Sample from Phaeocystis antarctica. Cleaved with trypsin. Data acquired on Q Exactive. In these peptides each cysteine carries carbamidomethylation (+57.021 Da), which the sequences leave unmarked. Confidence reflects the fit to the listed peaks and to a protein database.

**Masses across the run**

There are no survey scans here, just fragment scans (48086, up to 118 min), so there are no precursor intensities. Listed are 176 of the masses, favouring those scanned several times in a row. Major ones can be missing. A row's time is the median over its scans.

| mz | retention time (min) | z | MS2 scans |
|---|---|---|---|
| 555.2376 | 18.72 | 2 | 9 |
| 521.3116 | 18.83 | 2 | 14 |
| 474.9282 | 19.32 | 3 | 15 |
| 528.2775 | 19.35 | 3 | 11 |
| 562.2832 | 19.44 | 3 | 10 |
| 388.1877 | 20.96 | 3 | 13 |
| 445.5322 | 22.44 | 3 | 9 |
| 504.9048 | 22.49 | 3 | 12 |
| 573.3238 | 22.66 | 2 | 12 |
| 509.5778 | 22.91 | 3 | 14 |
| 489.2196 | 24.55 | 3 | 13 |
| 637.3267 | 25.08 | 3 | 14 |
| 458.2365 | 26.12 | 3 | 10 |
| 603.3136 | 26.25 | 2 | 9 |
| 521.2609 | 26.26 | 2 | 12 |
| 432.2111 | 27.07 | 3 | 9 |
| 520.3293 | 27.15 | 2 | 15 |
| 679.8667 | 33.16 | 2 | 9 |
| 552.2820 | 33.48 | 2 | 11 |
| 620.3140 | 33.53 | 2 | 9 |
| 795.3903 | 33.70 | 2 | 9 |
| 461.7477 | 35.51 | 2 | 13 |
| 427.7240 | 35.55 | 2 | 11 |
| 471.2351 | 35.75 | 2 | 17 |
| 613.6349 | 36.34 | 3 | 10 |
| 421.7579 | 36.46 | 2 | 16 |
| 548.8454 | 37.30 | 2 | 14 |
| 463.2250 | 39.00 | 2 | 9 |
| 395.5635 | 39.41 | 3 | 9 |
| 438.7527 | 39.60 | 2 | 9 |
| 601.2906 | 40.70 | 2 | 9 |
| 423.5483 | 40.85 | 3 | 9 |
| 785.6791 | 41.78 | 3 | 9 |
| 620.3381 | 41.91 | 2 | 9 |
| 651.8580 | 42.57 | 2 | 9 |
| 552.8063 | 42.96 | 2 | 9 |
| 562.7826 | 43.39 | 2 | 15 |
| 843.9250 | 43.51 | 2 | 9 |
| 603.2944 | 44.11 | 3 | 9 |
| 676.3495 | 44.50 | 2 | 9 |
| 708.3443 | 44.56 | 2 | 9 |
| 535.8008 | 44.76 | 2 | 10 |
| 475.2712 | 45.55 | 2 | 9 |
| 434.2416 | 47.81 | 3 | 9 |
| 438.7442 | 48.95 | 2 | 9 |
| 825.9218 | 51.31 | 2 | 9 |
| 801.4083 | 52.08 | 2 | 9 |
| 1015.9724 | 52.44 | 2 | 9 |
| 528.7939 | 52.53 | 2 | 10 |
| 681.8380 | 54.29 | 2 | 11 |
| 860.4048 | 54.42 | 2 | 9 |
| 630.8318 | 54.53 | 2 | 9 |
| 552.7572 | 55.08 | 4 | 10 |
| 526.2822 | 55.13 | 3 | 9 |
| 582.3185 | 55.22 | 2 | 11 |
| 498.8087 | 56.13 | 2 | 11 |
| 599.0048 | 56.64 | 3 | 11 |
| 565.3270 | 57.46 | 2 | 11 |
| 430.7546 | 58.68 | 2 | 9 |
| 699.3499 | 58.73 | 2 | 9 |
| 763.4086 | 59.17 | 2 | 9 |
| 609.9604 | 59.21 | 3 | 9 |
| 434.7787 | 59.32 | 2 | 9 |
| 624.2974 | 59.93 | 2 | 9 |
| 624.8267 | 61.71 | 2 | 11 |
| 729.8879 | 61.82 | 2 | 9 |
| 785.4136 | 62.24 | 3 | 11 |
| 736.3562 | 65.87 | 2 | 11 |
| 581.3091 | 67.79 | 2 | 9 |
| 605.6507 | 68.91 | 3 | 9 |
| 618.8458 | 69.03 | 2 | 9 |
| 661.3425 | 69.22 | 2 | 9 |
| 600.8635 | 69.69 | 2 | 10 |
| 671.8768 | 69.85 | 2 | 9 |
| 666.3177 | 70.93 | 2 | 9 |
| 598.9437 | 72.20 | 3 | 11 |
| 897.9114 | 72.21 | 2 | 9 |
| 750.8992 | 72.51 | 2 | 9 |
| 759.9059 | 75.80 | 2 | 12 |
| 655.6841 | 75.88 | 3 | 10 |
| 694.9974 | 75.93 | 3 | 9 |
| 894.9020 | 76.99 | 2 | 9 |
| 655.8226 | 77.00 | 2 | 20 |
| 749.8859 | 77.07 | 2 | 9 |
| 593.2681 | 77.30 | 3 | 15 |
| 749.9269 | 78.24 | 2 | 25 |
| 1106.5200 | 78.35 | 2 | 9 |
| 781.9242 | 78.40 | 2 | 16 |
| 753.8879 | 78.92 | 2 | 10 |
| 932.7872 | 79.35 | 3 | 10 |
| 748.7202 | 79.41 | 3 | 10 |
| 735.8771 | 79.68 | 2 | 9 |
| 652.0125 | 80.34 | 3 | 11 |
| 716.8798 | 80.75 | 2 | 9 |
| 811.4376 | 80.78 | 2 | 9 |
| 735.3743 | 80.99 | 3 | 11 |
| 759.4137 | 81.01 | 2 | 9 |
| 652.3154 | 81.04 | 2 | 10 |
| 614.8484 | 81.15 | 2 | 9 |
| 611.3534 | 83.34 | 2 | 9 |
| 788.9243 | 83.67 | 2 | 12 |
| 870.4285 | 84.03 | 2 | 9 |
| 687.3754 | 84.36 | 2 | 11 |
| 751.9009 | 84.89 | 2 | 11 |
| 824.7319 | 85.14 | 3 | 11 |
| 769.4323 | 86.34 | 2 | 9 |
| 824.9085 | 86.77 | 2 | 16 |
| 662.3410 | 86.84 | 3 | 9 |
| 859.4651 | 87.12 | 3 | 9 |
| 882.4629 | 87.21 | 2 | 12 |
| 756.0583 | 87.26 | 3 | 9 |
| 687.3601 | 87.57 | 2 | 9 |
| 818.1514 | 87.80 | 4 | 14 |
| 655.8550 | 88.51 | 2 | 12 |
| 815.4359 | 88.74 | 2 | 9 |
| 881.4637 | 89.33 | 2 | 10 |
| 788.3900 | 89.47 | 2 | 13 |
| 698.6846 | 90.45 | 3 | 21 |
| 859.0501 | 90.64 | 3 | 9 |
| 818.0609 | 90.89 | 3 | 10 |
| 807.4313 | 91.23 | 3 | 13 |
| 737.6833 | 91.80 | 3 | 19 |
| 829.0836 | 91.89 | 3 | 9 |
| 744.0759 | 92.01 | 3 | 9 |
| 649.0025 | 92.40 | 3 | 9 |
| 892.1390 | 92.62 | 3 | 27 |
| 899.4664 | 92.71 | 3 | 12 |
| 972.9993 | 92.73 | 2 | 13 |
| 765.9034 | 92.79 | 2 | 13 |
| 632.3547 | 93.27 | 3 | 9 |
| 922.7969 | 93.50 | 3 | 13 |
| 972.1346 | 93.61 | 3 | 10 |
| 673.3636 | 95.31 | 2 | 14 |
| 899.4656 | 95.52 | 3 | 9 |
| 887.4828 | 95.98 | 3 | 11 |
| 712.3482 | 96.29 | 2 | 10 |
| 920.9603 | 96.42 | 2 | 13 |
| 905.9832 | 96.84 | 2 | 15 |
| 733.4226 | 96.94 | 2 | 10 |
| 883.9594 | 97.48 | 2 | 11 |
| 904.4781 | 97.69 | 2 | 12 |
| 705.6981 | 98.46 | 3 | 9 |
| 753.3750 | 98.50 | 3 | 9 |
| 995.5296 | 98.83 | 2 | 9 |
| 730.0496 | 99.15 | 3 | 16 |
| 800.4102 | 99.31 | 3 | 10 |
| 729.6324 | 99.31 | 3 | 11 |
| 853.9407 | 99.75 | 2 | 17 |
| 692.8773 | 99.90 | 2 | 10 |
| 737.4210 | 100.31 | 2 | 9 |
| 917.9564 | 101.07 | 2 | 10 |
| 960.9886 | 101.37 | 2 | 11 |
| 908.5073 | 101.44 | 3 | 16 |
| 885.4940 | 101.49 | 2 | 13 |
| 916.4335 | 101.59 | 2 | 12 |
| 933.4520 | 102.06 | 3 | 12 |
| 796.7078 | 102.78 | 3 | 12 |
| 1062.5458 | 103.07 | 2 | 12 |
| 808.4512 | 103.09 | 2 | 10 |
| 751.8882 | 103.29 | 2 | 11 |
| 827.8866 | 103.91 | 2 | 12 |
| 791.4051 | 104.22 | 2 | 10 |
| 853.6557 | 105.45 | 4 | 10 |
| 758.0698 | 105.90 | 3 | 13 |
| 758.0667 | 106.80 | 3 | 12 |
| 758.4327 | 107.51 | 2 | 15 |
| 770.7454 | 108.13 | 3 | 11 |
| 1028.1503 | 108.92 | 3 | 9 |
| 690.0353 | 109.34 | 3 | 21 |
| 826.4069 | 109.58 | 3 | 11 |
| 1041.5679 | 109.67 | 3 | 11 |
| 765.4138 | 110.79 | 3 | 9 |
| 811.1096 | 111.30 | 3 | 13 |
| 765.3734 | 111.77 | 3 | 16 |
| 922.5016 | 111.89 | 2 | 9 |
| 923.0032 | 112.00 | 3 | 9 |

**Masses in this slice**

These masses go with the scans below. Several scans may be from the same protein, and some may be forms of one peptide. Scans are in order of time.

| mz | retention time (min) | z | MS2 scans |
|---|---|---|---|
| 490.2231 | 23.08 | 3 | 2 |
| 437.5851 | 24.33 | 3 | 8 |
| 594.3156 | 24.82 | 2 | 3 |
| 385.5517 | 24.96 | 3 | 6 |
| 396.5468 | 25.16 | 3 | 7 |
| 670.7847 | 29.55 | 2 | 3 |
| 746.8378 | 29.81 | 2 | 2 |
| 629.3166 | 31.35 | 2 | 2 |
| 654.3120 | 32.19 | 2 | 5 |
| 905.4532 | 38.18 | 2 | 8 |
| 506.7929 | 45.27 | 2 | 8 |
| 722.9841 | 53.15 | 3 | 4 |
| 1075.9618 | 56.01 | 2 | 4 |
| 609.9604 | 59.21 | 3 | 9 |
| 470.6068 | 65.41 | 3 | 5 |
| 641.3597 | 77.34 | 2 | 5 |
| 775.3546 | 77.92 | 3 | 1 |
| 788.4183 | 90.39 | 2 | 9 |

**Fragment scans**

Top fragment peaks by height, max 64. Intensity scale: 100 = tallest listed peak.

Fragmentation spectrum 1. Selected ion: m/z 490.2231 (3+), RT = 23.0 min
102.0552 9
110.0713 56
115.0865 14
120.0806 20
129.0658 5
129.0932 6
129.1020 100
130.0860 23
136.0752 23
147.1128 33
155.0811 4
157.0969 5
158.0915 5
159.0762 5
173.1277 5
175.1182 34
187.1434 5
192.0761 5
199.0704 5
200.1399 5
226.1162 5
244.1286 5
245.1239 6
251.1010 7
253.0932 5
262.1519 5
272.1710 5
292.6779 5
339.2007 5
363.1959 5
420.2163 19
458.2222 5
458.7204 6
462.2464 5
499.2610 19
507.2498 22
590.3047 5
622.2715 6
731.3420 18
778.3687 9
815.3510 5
Fragment assignments: y1-NH3 at 158.0915, y1 at 175.1182, b2-H2O at 226.1162, b2 at 244.1286, y2-NH3 at 245.1239, y2 at 262.1519, b3-H2O at 339.2007, y3 at 363.1959, y4 at 420.2163, y5 at 507.2498, y6 at 622.2715
Possible identities:
1. DKLLDDM[Oxidation]DSGTSR (0.99)

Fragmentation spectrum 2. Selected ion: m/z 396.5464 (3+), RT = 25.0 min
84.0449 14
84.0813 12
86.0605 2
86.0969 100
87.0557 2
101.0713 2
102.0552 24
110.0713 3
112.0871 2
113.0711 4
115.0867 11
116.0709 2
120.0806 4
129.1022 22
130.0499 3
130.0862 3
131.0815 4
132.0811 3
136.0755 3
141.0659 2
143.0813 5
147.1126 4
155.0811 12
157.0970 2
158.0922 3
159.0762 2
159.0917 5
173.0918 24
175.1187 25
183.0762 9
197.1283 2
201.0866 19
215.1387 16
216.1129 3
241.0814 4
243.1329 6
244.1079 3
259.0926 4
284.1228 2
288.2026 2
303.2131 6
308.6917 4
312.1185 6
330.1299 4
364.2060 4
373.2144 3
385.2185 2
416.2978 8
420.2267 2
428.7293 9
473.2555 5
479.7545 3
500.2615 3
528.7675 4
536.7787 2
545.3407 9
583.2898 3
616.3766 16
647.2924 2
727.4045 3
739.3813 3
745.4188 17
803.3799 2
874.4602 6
Fragment assignments: Imm-E-H2O at 84.0449, Imm-K-NH3 at 84.0813, Imm-L/I at 86.0969, Imm-E at 102.0552, Imm-R-NH3 at 112.0871, y1-NH3 at 158.0922, EA-CO internal at 173.0918, y1 at 175.1187, EA-H2O internal at 183.0762, EA internal at 201.0866, a2 at 215.1387, EE-H2O internal at 241.0814, b2 at 243.1329, EE internal at 259.0926, y2 at 303.2131, y5++ at 308.6917, EAE-H2O internal at 312.1185, EAE internal at 330.1299, y6-H2O++ at 364.2060, y6++ at 373.2144, y3 at 416.2978, y7-H2O++ at 428.7293, y8++ at 473.2555, y9-H2O++ at 528.7675, y4 at 545.3407, y5 at 616.3766, y6-H2O at 727.4045, y6 at 745.4188, y7 at 874.4602
Possible identities:
1. IEAEEAELKR (0.99)

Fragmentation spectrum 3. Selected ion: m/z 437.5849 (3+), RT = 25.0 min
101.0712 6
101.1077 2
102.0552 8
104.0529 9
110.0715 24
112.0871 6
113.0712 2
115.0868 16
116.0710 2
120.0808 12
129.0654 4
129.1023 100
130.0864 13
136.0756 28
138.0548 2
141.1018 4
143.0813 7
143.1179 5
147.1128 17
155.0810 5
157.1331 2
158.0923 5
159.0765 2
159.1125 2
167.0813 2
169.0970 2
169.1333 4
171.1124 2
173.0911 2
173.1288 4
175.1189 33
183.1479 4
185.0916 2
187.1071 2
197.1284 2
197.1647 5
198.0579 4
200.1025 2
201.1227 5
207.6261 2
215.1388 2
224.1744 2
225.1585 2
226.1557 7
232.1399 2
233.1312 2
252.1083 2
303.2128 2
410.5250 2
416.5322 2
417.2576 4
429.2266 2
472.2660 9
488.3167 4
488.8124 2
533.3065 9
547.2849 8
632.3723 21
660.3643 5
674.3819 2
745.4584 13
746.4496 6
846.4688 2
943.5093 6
Fragment assignments: Imm-K at 101.1077, Imm-E at 102.0552, Imm-R-NH3 at 112.0871, a2 at 115.0868, b2 at 143.0813, y1-NH3 at 158.0923, y1 at 175.1189, y3-H2O++ at 207.6261, y2 at 303.2128, y8++ at 472.2660, y4 at 547.2849, y5 at 660.3643, b8-H2O at 746.4496, y7 at 846.4688, y8 at 943.5093
Possible identities:
1. AAPKPSVLDEKR (0.99)

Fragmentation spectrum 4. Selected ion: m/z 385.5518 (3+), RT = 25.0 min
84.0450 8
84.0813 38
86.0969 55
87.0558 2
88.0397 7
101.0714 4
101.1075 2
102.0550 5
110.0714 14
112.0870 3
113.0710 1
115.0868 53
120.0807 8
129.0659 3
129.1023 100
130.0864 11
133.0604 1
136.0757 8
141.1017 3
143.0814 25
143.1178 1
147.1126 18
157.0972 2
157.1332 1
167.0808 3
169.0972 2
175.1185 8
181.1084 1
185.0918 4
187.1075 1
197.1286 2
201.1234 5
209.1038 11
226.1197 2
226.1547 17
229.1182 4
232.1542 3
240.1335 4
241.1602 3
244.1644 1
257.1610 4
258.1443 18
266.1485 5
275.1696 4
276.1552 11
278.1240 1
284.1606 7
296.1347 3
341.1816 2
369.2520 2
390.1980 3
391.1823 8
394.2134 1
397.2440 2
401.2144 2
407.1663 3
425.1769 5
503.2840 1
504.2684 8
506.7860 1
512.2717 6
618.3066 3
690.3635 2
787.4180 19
Against scan 3, the neutral mass is about 156.10 Da lighter. The peaks in common include that scan's b2. Moved by the same mass: scan 3's y2 to 147.1126 (y1 here), y4 to 391.1823 (y3 here), y5 to 504.2684 (y4 here), y7 to 690.3635 (y6 here), y8 to 787.4180 (y7 here).
Fragment assignments: Imm-E-H2O at 84.0450, Imm-K-NH3 at 84.0813, Imm-L/I at 86.0969, Imm-D at 88.0397, Imm-K at 101.1075, Imm-E at 102.0550, a2 at 115.0868, y1-H2O at 129.1023, y1-NH3 at 130.0864, AP-CO internal at 141.1017, b2 at 143.0814, y1 at 147.1126, PS-CO internal at 157.0972, PS-H2O internal at 167.0808, AP internal at 169.0972, PS internal at 185.0918, SV internal at 187.1075, LD-CO internal at 201.1234, PK internal at 226.1547, LD internal at 229.1182, b3 at 240.1335, y2-H2O at 258.1443, PSV-H2O internal at 266.1485, y2 at 276.1552, PSV internal at 284.1606, y3 at 391.1823, y7++ at 394.2134, PSVL internal at 397.2440, y4 at 504.2684, y9++ at 506.7860, PSVLD internal at 512.2717, y6 at 690.3635, y7 at 787.4180
Possible identities:
1. AAPKPSVLDEK (0.99)

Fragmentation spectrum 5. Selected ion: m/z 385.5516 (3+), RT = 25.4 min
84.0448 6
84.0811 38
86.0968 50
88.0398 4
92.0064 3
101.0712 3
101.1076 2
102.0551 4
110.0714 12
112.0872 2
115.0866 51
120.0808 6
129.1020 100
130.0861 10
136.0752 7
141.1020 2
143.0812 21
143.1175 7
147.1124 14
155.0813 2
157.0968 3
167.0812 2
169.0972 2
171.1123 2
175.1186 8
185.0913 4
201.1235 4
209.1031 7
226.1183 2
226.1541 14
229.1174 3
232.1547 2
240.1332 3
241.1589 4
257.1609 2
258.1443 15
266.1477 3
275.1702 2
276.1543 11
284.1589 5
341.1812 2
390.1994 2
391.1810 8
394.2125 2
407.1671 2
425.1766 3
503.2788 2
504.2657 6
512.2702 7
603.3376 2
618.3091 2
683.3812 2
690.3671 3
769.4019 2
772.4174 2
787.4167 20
The same precursor as scan 4 and at about the same time. Shared peaks include that scan's b3, y1, y2, y3, y4, y6, y7 and y7++.
Fragment assignments: Imm-E-H2O at 84.0448, Imm-K-NH3 at 84.0811, Imm-L/I at 86.0968, Imm-D at 88.0398, Imm-K at 101.1076, Imm-E at 102.0551, a2 at 115.0866, y1-H2O at 129.1020, y1-NH3 at 130.0861, AP-CO internal at 141.1020, b2 at 143.0812, y1 at 147.1124, PS-CO internal at 157.0968, PS-H2O internal at 167.0812, AP internal at 169.0972, PS internal at 185.0913, LD-CO internal at 201.1235, PK internal at 226.1541, LD internal at 229.1174, b3 at 240.1332, y2-H2O at 258.1443, PSV-H2O internal at 266.1477, y2 at 276.1543, PSV internal at 284.1589, y3 at 391.1810, y7++ at 394.2125, y4 at 504.2657, PSVLD internal at 512.2702, y5 at 603.3376, y6 at 690.3671, y7-H2O at 769.4019, y7 at 787.4167
Possible identities:
1. AAPKPSVLDEK (0.99)

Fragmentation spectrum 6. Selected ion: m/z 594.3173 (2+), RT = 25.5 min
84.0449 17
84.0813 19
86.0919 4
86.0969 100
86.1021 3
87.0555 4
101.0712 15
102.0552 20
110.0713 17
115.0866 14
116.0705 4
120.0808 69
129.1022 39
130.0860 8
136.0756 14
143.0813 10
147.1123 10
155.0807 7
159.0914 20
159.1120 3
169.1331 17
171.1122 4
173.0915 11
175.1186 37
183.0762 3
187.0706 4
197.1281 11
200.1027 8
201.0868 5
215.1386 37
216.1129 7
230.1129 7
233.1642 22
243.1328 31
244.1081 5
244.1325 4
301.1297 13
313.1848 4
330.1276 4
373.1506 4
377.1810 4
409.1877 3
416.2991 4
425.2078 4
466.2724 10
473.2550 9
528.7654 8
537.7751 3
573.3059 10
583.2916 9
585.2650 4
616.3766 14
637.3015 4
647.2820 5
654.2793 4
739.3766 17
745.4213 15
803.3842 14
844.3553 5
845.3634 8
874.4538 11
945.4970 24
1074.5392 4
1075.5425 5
The same neutral mass as scan 2, at another charge. Recurring here: scan 2's b2, y1, y3, y5, y6, y7 and y8++.
Fragment assignments: Imm-E-H2O at 84.0449, Imm-K-NH3 at 84.0813, Imm-L/I at 86.0969, Imm-E at 102.0552, y1 at 175.1186, a2 at 215.1386, b2 at 243.1328, EAE internal at 330.1276, y3 at 416.2991, b4-H2O at 425.2078, y8++ at 473.2550, y9-H2O++ at 528.7654, y9++ at 537.7751, y5 at 616.3766, y6 at 745.4213, y7 at 874.4538, y8 at 945.4970, y9 at 1074.5392, y9 M+1 at 1075.5425
Possible identities:
1. IEAEEAELKR (0.99)

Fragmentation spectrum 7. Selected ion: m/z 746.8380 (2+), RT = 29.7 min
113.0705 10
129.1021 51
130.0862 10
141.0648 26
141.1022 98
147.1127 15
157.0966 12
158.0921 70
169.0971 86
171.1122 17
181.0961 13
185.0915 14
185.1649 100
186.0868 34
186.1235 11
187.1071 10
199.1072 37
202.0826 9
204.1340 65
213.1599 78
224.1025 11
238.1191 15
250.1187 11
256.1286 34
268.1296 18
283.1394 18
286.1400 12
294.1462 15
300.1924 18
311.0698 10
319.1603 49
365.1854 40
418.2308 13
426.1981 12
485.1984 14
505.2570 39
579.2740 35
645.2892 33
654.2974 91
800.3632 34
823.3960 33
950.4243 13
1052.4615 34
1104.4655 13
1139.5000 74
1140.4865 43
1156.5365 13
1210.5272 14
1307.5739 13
Fragment assignments: y1-H2O at 129.1021, y1-NH3 at 130.0862, AP-CO internal at 141.1022, y1 at 147.1127, a2 at 158.0921, AP internal at 169.0971, b2 at 186.0868, y2-H2O at 186.1235, y2-NH3 at 187.1071, SGG internal at 202.0826, y2 at 204.1340, PAS-H2O internal at 238.1191, PAS internal at 256.1286, b3 at 283.1394, y3 at 319.1603, y4 at 418.2308, PASGGD internal at 485.1984, y5 at 505.2570, y14-H2O++ at 645.2892, y14++ at 654.2974, y8 at 823.3960, y11 at 1052.4615, y12 at 1139.5000, y13 at 1210.5272, y14 at 1307.5739
Possible identities:
1. NAPASGGDNGFSVDGK (0.99)

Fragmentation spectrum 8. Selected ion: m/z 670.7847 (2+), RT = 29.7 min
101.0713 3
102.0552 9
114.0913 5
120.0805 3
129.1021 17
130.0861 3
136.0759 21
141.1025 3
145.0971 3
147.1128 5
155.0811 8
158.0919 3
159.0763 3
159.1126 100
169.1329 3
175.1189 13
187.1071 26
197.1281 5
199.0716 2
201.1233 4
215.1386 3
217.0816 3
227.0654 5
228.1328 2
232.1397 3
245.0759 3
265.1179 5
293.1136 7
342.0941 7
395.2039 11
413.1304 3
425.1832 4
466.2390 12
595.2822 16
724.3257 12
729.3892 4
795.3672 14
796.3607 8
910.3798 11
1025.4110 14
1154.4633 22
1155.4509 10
Fragment assignments: Imm-E at 102.0552, Imm-Y at 136.0759, y1-NH3 at 158.0919, a2 at 159.1126, y1 at 175.1189, b2 at 187.1071, ED-CO internal at 217.0816, ED-H2O internal at 227.0654, ED internal at 245.0759, y3 at 395.2039, y4 at 466.2390, y5 at 595.2822, y6 at 724.3257, y7 at 795.3672, y8 at 910.3798, y9 at 1025.4110, y10 at 1154.4633
Possible identities:
1. SVEDDAEEAGYR (0.99)

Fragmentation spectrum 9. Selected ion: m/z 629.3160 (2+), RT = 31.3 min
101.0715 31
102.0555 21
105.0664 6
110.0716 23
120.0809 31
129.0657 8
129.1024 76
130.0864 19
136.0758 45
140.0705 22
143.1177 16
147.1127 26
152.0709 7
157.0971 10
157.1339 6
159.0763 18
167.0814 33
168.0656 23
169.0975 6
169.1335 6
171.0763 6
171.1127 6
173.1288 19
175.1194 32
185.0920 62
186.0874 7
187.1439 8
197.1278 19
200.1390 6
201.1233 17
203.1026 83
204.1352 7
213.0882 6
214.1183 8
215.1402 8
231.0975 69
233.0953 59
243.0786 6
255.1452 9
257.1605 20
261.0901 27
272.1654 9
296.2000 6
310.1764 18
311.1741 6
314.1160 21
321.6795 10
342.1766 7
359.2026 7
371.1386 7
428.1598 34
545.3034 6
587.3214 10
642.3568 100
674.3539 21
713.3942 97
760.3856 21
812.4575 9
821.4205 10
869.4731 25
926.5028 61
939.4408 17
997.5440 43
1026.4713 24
Fragment assignments: a1 at 102.0555, y1 at 175.1194, AGG internal at 186.0874, GGV internal at 214.1183, a2 at 233.0953, b2-H2O at 243.0786, y2-NH3 at 255.1452, b2 at 261.0901, b3-H2O at 314.1160, y6++ at 321.6795, y3-NH3 at 342.1766, y3 at 359.2026, b4-H2O at 371.1386, b5-H2O at 428.1598, y5 at 545.3034, y6 at 642.3568, y7 at 713.3942, y8 at 812.4575, y9 at 869.4731, y10 at 926.5028, y11 at 997.5440
Possible identities:
1. EMAGGVAPSVSPR (0.99)

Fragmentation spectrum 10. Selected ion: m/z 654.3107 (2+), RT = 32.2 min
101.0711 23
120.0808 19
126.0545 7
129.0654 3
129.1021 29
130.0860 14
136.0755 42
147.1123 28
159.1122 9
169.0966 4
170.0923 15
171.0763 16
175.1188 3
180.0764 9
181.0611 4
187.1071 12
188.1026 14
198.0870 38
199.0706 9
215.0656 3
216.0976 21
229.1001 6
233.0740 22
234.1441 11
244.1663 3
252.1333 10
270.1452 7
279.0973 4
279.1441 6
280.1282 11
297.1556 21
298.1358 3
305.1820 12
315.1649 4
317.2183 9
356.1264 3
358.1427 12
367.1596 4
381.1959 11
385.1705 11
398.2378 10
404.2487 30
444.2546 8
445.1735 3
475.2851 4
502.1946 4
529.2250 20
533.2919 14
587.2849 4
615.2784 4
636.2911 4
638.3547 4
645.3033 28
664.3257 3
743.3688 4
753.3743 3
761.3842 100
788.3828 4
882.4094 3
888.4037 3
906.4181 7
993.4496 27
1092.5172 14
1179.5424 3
Fragment assignments: a1 at 101.0711, y1-H2O at 129.1021, y1-NH3 at 130.0860, y1 at 147.1123, SV-CO internal at 159.1122, SV-H2O internal at 169.0966, SV internal at 187.1071, a2 at 188.1026, b2-H2O at 198.0870, b2-NH3 at 199.0706, b2 at 216.0976, b3-H2O at 297.1556, b3-NH3 at 298.1358, b3 at 315.1649, y3 at 317.2183, b4-NH3 at 385.1705, y4 at 404.2487, y5 at 533.2919, precursor-H2O++ at 645.3033, y8-H2O at 888.4037, y8 at 906.4181, y9 at 993.4496, y10 at 1092.5172, y11 at 1179.5424
Possible identities:
1. QSVSEPM[Oxidation]ESGLK (0.99)

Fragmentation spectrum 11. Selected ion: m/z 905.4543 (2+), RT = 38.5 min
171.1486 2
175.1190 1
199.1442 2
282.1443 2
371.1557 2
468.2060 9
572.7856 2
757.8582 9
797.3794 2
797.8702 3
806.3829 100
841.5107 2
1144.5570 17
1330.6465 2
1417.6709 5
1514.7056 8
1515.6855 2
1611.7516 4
Fragment assignments: a2 at 171.1486, y1 at 175.1190, b2 at 199.1442, PPS internal at 282.1443, PSGE internal at 371.1557, PPSGE internal at 468.2060, y11++ at 572.7856, y15++ at 757.8582, y16-H2O++ at 797.3794, y16-NH3++ at 797.8702, y16++ at 806.3829, y11 at 1144.5570, y14 at 1417.6709, y15 at 1514.7056, y16 at 1611.7516
Possible identities:
1. VVPPSGEPTNGEEAALSR (0.90)

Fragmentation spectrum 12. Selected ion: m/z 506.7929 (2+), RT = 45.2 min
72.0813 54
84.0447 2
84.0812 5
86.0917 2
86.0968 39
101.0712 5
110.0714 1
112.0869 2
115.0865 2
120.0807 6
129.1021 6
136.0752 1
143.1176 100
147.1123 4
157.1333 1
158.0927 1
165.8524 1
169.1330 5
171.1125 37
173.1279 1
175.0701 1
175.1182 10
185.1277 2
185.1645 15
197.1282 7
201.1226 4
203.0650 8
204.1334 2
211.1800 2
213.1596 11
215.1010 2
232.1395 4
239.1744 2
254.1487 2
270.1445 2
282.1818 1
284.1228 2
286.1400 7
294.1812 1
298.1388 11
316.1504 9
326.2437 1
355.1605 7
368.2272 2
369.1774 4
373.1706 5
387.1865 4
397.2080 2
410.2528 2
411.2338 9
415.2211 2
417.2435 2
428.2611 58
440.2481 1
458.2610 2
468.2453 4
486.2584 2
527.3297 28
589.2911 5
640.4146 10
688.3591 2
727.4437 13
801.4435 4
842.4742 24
Fragment assignments: Imm-V at 72.0813, Imm-L/I at 86.0968, Imm-R-NH3 at 112.0869, a2 at 143.1176, y1-NH3 at 158.0927, VP-CO internal at 169.1330, b2 at 171.1125, SL-CO internal at 173.1279, DS-CO internal at 175.0701, y1 at 175.1182, LV-CO internal at 185.1645, VP internal at 197.1282, SL internal at 201.1226, DS internal at 203.0650, LV internal at 213.1596, VD internal at 215.1010, y2 at 232.1395, PVG internal at 254.1487, b3 at 286.1400, DSL-H2O internal at 298.1388, DSL internal at 316.1504, b4-H2O at 355.1605, b4 at 373.1706, y4-H2O at 410.2528, y4-NH3 at 411.2338, VDSL internal at 415.2211, y4 at 428.2611, a5 at 458.2610, b5-H2O at 468.2453, b5 at 486.2584, y5 at 527.3297, y6 at 640.4146, y7 at 727.4437, y8 at 842.4742
Possible identities:
1. AVDSLVPVGR (0.99)

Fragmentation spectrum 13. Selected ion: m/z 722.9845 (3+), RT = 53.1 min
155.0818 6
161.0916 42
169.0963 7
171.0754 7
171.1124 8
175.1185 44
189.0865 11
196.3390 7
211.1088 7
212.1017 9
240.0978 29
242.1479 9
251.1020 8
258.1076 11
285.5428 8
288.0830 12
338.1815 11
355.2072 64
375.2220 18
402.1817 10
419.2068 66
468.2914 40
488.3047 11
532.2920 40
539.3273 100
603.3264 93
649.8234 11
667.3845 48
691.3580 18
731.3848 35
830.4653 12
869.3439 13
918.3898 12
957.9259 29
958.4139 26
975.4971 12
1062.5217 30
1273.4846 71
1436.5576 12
Fragment assignments: a2 at 161.0916, b2-H2O at 171.0754, y1 at 175.1185, b2 at 189.0865, GDD internal at 288.0830, y3-CH4SO at 355.2072, y3-NH3 at 402.1817, y3 at 419.2068, y4-CH4SO at 468.2914, y4 at 532.2920, y5-CH4SO at 539.3273, y5 at 603.3264, y6-CH4SO at 667.3845, y6 at 731.3848, b11 at 1273.4846, b12 at 1436.5576
Possible identities:
1. TSTDDRYFGDDYQALPM[Oxidation]R (0.90)

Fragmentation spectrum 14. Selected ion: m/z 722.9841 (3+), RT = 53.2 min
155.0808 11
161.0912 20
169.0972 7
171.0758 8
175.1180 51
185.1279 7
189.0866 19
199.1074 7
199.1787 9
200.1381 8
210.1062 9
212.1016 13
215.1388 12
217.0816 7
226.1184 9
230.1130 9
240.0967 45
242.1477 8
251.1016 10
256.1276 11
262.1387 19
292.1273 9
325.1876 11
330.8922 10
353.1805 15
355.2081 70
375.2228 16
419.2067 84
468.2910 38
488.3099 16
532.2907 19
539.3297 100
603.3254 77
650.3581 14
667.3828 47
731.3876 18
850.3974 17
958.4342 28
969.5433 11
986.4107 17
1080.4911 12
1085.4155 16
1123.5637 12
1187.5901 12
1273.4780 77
Same precursor as scan 13 and at about the same time. Shared peaks include that scan's b2, b11, y1, y3, y4, y5 and y6.
Fragment assignments: a2 at 161.0912, b2-H2O at 171.0758, y1 at 175.1180, b2 at 189.0866, y3++ at 210.1062, a3 at 262.1387, y3-CH4SO at 355.2081, y3 at 419.2067, y4-CH4SO at 468.2910, y4 at 532.2907, y5-CH4SO at 539.3297, y5 at 603.3254, y6-CH4SO at 667.3828, y6 at 731.3876, b8 at 986.4107, b11 at 1273.4780
Possible identities:
1. TSTDDRYFGDDYQALPM[Oxidation]R (0.90)

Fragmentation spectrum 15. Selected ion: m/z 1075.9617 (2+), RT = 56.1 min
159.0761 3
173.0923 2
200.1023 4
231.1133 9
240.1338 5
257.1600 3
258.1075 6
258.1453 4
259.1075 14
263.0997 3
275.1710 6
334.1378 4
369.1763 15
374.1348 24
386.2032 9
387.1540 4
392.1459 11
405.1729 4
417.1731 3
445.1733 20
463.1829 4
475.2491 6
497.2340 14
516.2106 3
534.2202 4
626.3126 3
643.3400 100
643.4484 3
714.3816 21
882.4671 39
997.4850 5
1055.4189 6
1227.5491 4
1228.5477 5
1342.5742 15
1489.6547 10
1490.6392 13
Fragment assignments: AQ internal at 200.1023, PAA internal at 240.1338, y2-H2O at 257.1600, EQ internal at 258.1075, y2-NH3 at 258.1453, b2-H2O at 259.1075, y2 at 275.1710, FDA internal at 334.1378, PAAE internal at 369.1763, b3-H2O at 374.1348, y3-H2O at 386.2032, b3 at 392.1459, b4-H2O at 445.1733, b4 at 463.1829, y4 at 475.2491, PAAEQ internal at 497.2340, b5-H2O at 516.2106, b5 at 534.2202, y6-NH3 at 626.3126, y6 at 643.3400, y7 at 714.3816, y9 at 882.4671, y10 at 997.4850, y12 at 1227.5491, y12 M+1 at 1228.5477, y13 at 1342.5742, y14 at 1489.6547
Possible identities:
1. EFDAAQFDDDDPAAPAAEQK (0.99)

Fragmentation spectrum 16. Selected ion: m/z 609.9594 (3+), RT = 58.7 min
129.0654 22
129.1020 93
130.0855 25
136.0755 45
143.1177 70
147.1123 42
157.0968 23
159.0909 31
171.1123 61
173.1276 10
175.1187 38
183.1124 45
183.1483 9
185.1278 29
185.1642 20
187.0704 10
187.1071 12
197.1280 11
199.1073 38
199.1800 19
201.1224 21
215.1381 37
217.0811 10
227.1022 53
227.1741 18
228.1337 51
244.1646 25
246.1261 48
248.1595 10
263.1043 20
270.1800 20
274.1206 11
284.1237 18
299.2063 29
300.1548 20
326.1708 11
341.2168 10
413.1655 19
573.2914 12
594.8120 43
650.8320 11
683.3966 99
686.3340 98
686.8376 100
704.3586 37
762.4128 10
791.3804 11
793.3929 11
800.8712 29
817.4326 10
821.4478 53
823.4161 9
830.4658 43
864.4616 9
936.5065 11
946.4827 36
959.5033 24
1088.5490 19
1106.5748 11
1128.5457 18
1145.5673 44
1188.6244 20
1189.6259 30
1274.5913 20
Fragment assignments: b2 at 129.0654, y1-H2O at 129.1020, y1-NH3 at 130.0855, y1 at 147.1123, Imm-W at 159.0909, b3 at 228.1337, y2 at 244.1646, PEG internal at 284.1237, PEGE internal at 413.1655, y9++ at 573.2914, y5 at 683.3966, y11++ at 686.3340, y11++ M+1 at 686.8376, y14++ at 800.8712, y6 at 830.4658, y7 at 959.5033, y8 at 1088.5490, y9-NH3 at 1128.5457, y9 at 1145.5673
Possible identities:
1. GAVGGDPEGEEFPWRPK (0.99)

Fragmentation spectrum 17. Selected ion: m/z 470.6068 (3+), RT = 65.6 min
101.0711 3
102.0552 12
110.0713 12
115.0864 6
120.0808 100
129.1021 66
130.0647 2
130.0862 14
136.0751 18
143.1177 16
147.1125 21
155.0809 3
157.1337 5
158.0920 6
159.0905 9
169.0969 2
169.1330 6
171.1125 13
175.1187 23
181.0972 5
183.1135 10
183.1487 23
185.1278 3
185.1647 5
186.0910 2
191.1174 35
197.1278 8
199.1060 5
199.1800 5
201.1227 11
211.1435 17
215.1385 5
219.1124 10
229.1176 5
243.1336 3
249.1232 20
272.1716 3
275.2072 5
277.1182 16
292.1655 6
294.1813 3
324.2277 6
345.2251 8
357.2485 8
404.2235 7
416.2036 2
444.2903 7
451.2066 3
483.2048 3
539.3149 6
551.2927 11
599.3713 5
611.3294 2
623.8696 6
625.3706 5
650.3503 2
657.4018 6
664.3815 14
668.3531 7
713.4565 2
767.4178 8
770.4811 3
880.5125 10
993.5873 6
Fragment assignments: Imm-E at 102.0552, Imm-F at 120.0808, y1-H2O at 129.1021, y1-NH3 at 130.0862, Imm-Y at 136.0751, y1 at 147.1125, a2 at 191.1174, b2 at 219.1124, y2 at 275.2072, a3 at 292.1655, PLL internal at 324.2277, y4 at 539.3149, b6-H2O at 625.3706, y5-H2O at 650.3503, y5 at 668.3531, y6 at 767.4178, y7 at 880.5125, y8 at 993.5873
Possible identities:
1. AFTPLLVETYKK (0.99)

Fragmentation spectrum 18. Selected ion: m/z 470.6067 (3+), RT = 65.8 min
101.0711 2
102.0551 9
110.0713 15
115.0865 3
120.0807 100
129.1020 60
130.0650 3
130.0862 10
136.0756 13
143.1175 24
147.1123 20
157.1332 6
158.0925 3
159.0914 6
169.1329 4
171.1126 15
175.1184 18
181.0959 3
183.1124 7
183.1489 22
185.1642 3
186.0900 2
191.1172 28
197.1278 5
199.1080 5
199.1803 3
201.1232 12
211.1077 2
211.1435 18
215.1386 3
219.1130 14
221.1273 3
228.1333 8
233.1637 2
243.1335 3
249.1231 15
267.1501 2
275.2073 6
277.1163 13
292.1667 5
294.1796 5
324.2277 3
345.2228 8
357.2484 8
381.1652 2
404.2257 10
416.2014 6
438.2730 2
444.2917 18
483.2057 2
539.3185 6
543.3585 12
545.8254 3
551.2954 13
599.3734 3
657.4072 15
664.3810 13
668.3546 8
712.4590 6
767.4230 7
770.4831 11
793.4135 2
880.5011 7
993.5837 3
Same precursor as scan 17 and at about the same time. Shared peaks include scan 17's b2, y1, y2, y4, y5, y6, y7 and y8.
Fragment assignments: Imm-E at 102.0551, Imm-F at 120.0807, y1-H2O at 129.1020, y1-NH3 at 130.0862, Imm-Y at 136.0756, y1 at 147.1123, a2 at 191.1172, b2 at 219.1130, y2 at 275.2073, a3 at 292.1667, PLL internal at 324.2277, y3 at 438.2730, y4 at 539.3185, y9++ at 545.8254, y5 at 668.3546, y6 at 767.4230, y7 at 880.5011, y8 at 993.5837
Possible identities:
1. AFTPLLVETYKK (0.99)
Likely also present: GILNVVAVR (2+, m/z 470.80): b2 at 171.1126, y1 at 175.1184, y3 at 345.2228, y4 at 444.2917, y5 at 543.3585, y7 at 770.4831

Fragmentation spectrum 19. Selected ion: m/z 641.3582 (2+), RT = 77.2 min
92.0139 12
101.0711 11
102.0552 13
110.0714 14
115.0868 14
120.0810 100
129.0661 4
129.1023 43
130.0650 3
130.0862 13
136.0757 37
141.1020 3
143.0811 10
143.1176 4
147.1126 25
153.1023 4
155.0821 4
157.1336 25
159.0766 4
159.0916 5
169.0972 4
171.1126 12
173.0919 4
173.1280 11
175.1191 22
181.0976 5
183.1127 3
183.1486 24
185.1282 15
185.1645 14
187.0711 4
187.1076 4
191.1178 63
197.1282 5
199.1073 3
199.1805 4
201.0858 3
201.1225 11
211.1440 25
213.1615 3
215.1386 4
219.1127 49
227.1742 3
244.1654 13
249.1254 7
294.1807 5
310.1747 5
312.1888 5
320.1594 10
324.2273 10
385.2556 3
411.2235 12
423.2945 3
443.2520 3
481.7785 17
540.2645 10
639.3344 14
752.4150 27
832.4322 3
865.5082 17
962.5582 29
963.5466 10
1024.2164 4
Compared with scan 18, this peptide measures about 128.10 Da lighter. Shared peaks include scan 18's b2 and y1. Shifted by that mass: scan 18's y3 to 310.1747 (y2 here), y4 to 411.2235 (y3 here), y5 to 540.2645 (y4 here), y6 to 639.3344 (y5 here), y7 to 752.4150 (y6 here).
Fragment assignments: Imm-E at 102.0552, Imm-F at 120.0810, y1-H2O at 129.1023, y1-NH3 at 130.0862, Imm-Y at 136.0757, y1 at 147.1126, TP-CO internal at 171.1126, TP-H2O internal at 181.0976, PL-CO internal at 183.1486, LV-CO internal at 185.1645, a2 at 191.1178, TP internal at 199.1073, LL-CO internal at 199.1805, PL internal at 211.1440, LV internal at 213.1615, b2 at 219.1127, LL internal at 227.1742, FT internal at 249.1254, TPL-H2O internal at 294.1807, y2 at 310.1747, TPL internal at 312.1888, b3 at 320.1594, PLL internal at 324.2273, y3 at 411.2235, PLLV internal at 423.2945, LVET internal at 443.2520, y8++ at 481.7785, y4 at 540.2645, y5 at 639.3344, y6 at 752.4150, y7 at 865.5082, y8 at 962.5582
Possible identities:
1. AFTPLLVETYK (0.99)

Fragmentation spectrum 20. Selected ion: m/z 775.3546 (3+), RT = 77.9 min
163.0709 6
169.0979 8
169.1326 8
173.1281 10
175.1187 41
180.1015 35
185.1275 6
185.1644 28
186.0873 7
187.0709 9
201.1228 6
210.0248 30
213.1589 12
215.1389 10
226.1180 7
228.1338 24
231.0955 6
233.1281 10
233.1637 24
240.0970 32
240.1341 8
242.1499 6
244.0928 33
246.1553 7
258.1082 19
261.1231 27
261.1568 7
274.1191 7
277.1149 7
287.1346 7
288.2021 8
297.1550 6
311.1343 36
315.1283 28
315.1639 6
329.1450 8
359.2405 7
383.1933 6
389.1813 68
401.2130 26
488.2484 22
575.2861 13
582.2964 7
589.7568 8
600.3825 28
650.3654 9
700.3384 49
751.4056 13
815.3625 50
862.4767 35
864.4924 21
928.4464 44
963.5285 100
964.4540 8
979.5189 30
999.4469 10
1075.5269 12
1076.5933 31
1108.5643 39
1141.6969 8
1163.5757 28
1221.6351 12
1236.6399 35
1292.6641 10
Fragment assignments: y1 at 175.1187, a2 at 233.1637, b2 at 261.1568, y2-NH3 at 287.1346, LQM[Oxidation] internal at 389.1813, y3 at 401.2130, y6 at 700.3384, y7 at 815.3625, y8 at 928.4464
Possible identities:
1. FLNEDNGLQM[Oxidation]AFLDGNQPER (0.90)

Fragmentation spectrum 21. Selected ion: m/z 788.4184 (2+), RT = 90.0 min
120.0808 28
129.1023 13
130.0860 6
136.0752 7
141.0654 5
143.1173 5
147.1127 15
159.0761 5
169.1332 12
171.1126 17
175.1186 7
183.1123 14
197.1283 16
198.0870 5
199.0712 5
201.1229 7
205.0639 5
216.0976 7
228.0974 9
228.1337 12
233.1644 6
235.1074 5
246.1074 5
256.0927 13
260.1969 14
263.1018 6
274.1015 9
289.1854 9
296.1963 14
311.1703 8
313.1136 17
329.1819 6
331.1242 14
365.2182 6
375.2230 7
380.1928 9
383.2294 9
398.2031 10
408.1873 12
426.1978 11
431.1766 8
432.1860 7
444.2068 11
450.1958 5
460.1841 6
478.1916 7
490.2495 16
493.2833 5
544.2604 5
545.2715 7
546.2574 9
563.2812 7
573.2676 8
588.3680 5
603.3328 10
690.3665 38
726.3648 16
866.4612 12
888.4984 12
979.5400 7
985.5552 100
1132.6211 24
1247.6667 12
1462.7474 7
Fragment assignments: Imm-F at 120.0808, y1-H2O at 129.1023, y1-NH3 at 130.0860, GT-H2O internal at 141.0654, a2 at 143.1173, y1 at 147.1127, GT internal at 159.0761, PV-CO internal at 169.1332, b2 at 171.1126, SI-H2O internal at 183.1123, PV internal at 197.1283, GGT-H2O internal at 198.0870, SI internal at 201.1229, GGT internal at 216.0976, b3 at 228.1337, DF-CO internal at 235.1074, GTD-H2O internal at 256.0927, y2 at 260.1969, DF internal at 263.1018, GTD internal at 274.1015, PVV internal at 296.1963, b4-H2O at 311.1703, b4 at 329.1819, GGTD internal at 331.1242, y3 at 375.2230, PVVS internal at 383.2294, b5-H2O at 426.1978, SIDD internal at 431.1766, b5 at 444.2068, y4 at 490.2495, y9++ at 493.2833, b6-H2O at 573.2676, y5 at 603.3328, y6 at 690.3665, y8 at 888.4984, y9 at 985.5552, y10 at 1132.6211, y14 at 1462.7474
Possible identities:
1. LGGTDFPVVSIDDLK (0.99)

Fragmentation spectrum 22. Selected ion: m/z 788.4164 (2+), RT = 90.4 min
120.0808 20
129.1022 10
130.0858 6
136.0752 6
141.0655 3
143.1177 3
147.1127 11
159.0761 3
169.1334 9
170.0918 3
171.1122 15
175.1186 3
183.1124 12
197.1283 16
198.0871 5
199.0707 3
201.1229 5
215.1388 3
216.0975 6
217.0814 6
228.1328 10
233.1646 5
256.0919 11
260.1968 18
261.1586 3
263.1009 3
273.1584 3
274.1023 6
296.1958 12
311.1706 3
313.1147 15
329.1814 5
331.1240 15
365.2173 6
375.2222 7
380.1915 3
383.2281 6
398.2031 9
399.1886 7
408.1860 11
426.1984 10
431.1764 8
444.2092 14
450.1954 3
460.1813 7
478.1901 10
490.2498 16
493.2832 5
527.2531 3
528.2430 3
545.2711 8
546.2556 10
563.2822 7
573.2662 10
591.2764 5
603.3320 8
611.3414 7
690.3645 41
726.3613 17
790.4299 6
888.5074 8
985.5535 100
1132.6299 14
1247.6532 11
The same precursor as scan 21 and at about the same time. Shared peaks include scan 21's y3, y4, y5, y6, y8, y9, y9++ and y10.
Fragment assignments: Imm-F at 120.0808, y1-H2O at 129.1022, y1-NH3 at 130.0858, GT-H2O internal at 141.0655, a2 at 143.1177, y1 at 147.1127, GT internal at 159.0761, PV-CO internal at 169.1334, b2 at 171.1122, SI-H2O internal at 183.1124, PV internal at 197.1283, GGT-H2O internal at 198.0871, TD-H2O internal at 199.0707, SI internal at 201.1229, GGT internal at 216.0975, TD internal at 217.0814, b3 at 228.1328, GTD-H2O internal at 256.0919, y2 at 260.1968, DF internal at 263.1009, GTD internal at 274.1023, PVV internal at 296.1958, b4-H2O at 311.1706, b4 at 329.1814, GGTD internal at 331.1240, y3 at 375.2222, PVVS internal at 383.2281, b5-H2O at 426.1984, SIDD internal at 431.1764, b5 at 444.2092, y4 at 490.2498, y9++ at 493.2832, a6 at 563.2822, b6-H2O at 573.2662, b6 at 591.2764, y5 at 603.3320, PVVSID internal at 611.3414, y6 at 690.3645, y8 at 888.5074, y9 at 985.5535, y10 at 1132.6299, y11 at 1247.6532
Possible identities:
1. LGGTDFPVVSIDDLK (0.99)

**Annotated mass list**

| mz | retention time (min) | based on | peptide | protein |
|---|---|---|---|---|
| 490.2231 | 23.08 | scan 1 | DKLLDDM[Oxidation]DSGTSR | Ribosome silencing factor (A0A7S0E239) |
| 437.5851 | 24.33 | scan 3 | AAPKPSVLDEKR | KOW domain-containing protein (A0A7S0NCA2) |
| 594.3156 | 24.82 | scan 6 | IEAEEAELKR | KOW domain-containing protein (A0A7S0NCA2) |
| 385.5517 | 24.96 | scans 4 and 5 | AAPKPSVLDEK | KOW domain-containing protein (A0A7S0NCA2) |
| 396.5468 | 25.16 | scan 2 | IEAEEAELKR | KOW domain-containing protein (A0A7S0NCA2) |
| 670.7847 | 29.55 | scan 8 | SVEDDAEEAGYR | Ribosome silencing factor (A0A7S0E239) |
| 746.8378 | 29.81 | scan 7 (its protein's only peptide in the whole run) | NAPASGGDNGFSVDGK | Replication protein A C-terminal domain-containing protein (A0A7S0HR69) (rests on one peptide) |
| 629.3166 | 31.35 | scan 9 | EMAGGVAPSVSPR | KOW domain-containing protein (A0A7S0NCA2) |
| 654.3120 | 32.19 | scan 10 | QSVSEPM[Oxidation]ESGLK | ATP synthase subunit alpha (A0A7S0HS29) |
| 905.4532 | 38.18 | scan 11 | VVPPSGEPTNGEEAALSR | UDP-galactopyranose mutase C-terminal domain-containing protein (A0A7S0EXE5) |
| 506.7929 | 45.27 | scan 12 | AVDSLVPVGR | ATP synthase subunit alpha (A0A7S0HS29) |
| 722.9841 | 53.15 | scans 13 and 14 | TSTDDRYFGDDYQALPM[Oxidation]R | UDP-galactopyranose mutase C-terminal domain-containing protein (A0A7S0EXE5) |
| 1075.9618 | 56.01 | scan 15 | EFDAAQFDDDDPAAPAAEQK | 15-cis-phytoene desaturase, chloroplastic/chromoplastic (A0A7S0NFU5) |
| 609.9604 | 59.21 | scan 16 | GAVGGDPEGEEFPWRPK | Thioredoxin domain-containing protein (A0A7S0E2L2) |
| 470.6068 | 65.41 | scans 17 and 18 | AFTPLLVETYKK | Thioredoxin domain-containing protein (A0A7S0E2L2) |
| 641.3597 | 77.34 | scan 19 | AFTPLLVETYK | Thioredoxin domain-containing protein (A0A7S0E2L2) |
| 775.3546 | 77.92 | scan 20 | FLNEDNGLQM[Oxidation]AFLDGNQPER | 15-cis-phytoene desaturase, chloroplastic/chromoplastic (A0A7S0NFU5) |
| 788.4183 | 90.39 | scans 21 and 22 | LGGTDFPVVSIDDLK | KOW domain-containing protein (A0A7S0NCA2) |

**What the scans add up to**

- Scans 1 and 8: 2 peptides of Ribosome silencing factor (PANT1444_LOCUS1640, A0A7S0E239). These scans cover residues 51-63 and 126-137 of its 400 residues.
- Scans 2, 3, 4, 5, 6, 9, 21 and 22: 5 peptides of KOW domain-containing protein (PANT1444_LOCUS18016, A0A7S0NCA2). These scans cover residues 158-167, 189-201, 270-281 and 366-380 of its 382 residues.
- Scans 10 and 12: 2 peptides of ATP synthase subunit alpha (PANT1444_LOCUS12578, A0A7S0HS29). These scans cover residues 192-213 of its 565 residues.
- Scans 11, 13 and 14: 2 peptides of UDP-galactopyranose mutase C-terminal domain-containing protein (PANT1444_LOCUS14182, A0A7S0EXE5). These scans cover residues 112-129 and 166-183 of its 388 residues.
- Scans 15 and 20: 2 peptides of 15-cis-phytoene desaturase, chloroplastic/chromoplastic (PANT1444_LOCUS20777, A0A7S0NFU5). These scans cover residues 139-158 and 468-487 of its 492 residues.
- Scans 16, 17, 18 and 19: 3 peptides of Thioredoxin domain-containing protein (PANT1444_LOCUS3038, A0A7S0E2L2). These scans cover residues 189-200 and 273-289 of its 411 residues.